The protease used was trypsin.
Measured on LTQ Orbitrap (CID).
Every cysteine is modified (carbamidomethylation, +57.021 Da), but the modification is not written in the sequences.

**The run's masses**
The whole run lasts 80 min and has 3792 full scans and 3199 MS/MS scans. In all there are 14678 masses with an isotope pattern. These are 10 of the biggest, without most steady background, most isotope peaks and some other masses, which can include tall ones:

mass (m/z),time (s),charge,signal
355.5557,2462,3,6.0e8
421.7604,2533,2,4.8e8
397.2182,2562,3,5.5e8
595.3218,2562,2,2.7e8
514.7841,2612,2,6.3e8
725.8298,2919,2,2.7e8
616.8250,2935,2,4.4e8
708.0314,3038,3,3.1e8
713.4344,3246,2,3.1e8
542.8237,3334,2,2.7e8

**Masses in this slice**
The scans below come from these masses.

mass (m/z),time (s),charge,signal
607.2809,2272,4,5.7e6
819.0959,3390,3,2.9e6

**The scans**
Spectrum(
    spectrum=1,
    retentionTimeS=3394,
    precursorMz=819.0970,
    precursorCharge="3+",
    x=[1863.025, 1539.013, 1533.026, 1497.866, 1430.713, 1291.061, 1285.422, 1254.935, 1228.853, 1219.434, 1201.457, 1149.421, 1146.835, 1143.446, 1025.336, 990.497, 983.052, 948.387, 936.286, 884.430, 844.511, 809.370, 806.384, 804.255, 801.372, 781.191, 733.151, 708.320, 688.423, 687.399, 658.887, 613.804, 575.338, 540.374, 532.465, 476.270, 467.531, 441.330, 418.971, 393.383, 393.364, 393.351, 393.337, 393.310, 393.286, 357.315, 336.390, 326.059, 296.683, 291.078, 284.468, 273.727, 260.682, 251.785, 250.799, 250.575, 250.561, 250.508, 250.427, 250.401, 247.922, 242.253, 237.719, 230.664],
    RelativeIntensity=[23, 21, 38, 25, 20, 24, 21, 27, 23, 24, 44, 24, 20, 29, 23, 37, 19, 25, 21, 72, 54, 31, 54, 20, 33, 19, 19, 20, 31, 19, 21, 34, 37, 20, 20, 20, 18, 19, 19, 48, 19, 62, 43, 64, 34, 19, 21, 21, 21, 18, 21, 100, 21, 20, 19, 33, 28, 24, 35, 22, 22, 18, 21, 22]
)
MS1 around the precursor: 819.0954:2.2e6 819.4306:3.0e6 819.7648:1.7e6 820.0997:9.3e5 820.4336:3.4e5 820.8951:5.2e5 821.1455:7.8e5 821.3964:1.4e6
Peak annotations:
- 476.270: y4
- 575.338: y5
- 688.423: y6
- 844.511: y8
- 613.804: b10(2+)
- 806.384: b13(2+)
- 884.430: b15(2+)
- 990.497: b17(2+)
Putative peptide: [Carbamyl]-VLLGEEEEQRQQEGVIVELSK
How sure: long shot, 25%
Alternatives: none found

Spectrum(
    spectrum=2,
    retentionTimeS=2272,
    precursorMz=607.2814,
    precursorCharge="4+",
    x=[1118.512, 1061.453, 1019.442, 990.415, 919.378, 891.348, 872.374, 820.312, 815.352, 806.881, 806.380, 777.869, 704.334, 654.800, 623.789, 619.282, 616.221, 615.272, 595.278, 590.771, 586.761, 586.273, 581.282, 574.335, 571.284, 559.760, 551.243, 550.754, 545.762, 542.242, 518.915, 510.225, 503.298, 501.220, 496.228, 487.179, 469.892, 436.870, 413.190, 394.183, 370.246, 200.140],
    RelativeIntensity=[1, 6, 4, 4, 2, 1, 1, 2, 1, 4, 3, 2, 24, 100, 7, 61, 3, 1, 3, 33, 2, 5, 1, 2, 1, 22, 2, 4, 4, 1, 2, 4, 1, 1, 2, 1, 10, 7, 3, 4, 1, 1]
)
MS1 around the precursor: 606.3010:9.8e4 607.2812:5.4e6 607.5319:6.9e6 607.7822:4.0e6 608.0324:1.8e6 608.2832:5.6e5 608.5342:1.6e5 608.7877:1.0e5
Peak annotations: nothing assigned
Putative peptide: no confident match

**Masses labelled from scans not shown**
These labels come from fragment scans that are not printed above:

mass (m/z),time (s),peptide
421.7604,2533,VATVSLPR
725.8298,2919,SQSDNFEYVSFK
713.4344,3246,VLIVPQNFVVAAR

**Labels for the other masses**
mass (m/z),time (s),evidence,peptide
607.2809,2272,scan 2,unknown
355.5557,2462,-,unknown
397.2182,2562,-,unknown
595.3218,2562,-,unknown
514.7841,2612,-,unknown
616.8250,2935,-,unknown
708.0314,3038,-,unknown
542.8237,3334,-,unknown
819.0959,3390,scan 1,[Carbamyl]-VLLGEEEEQRQQEGVIVELSK (only a guess)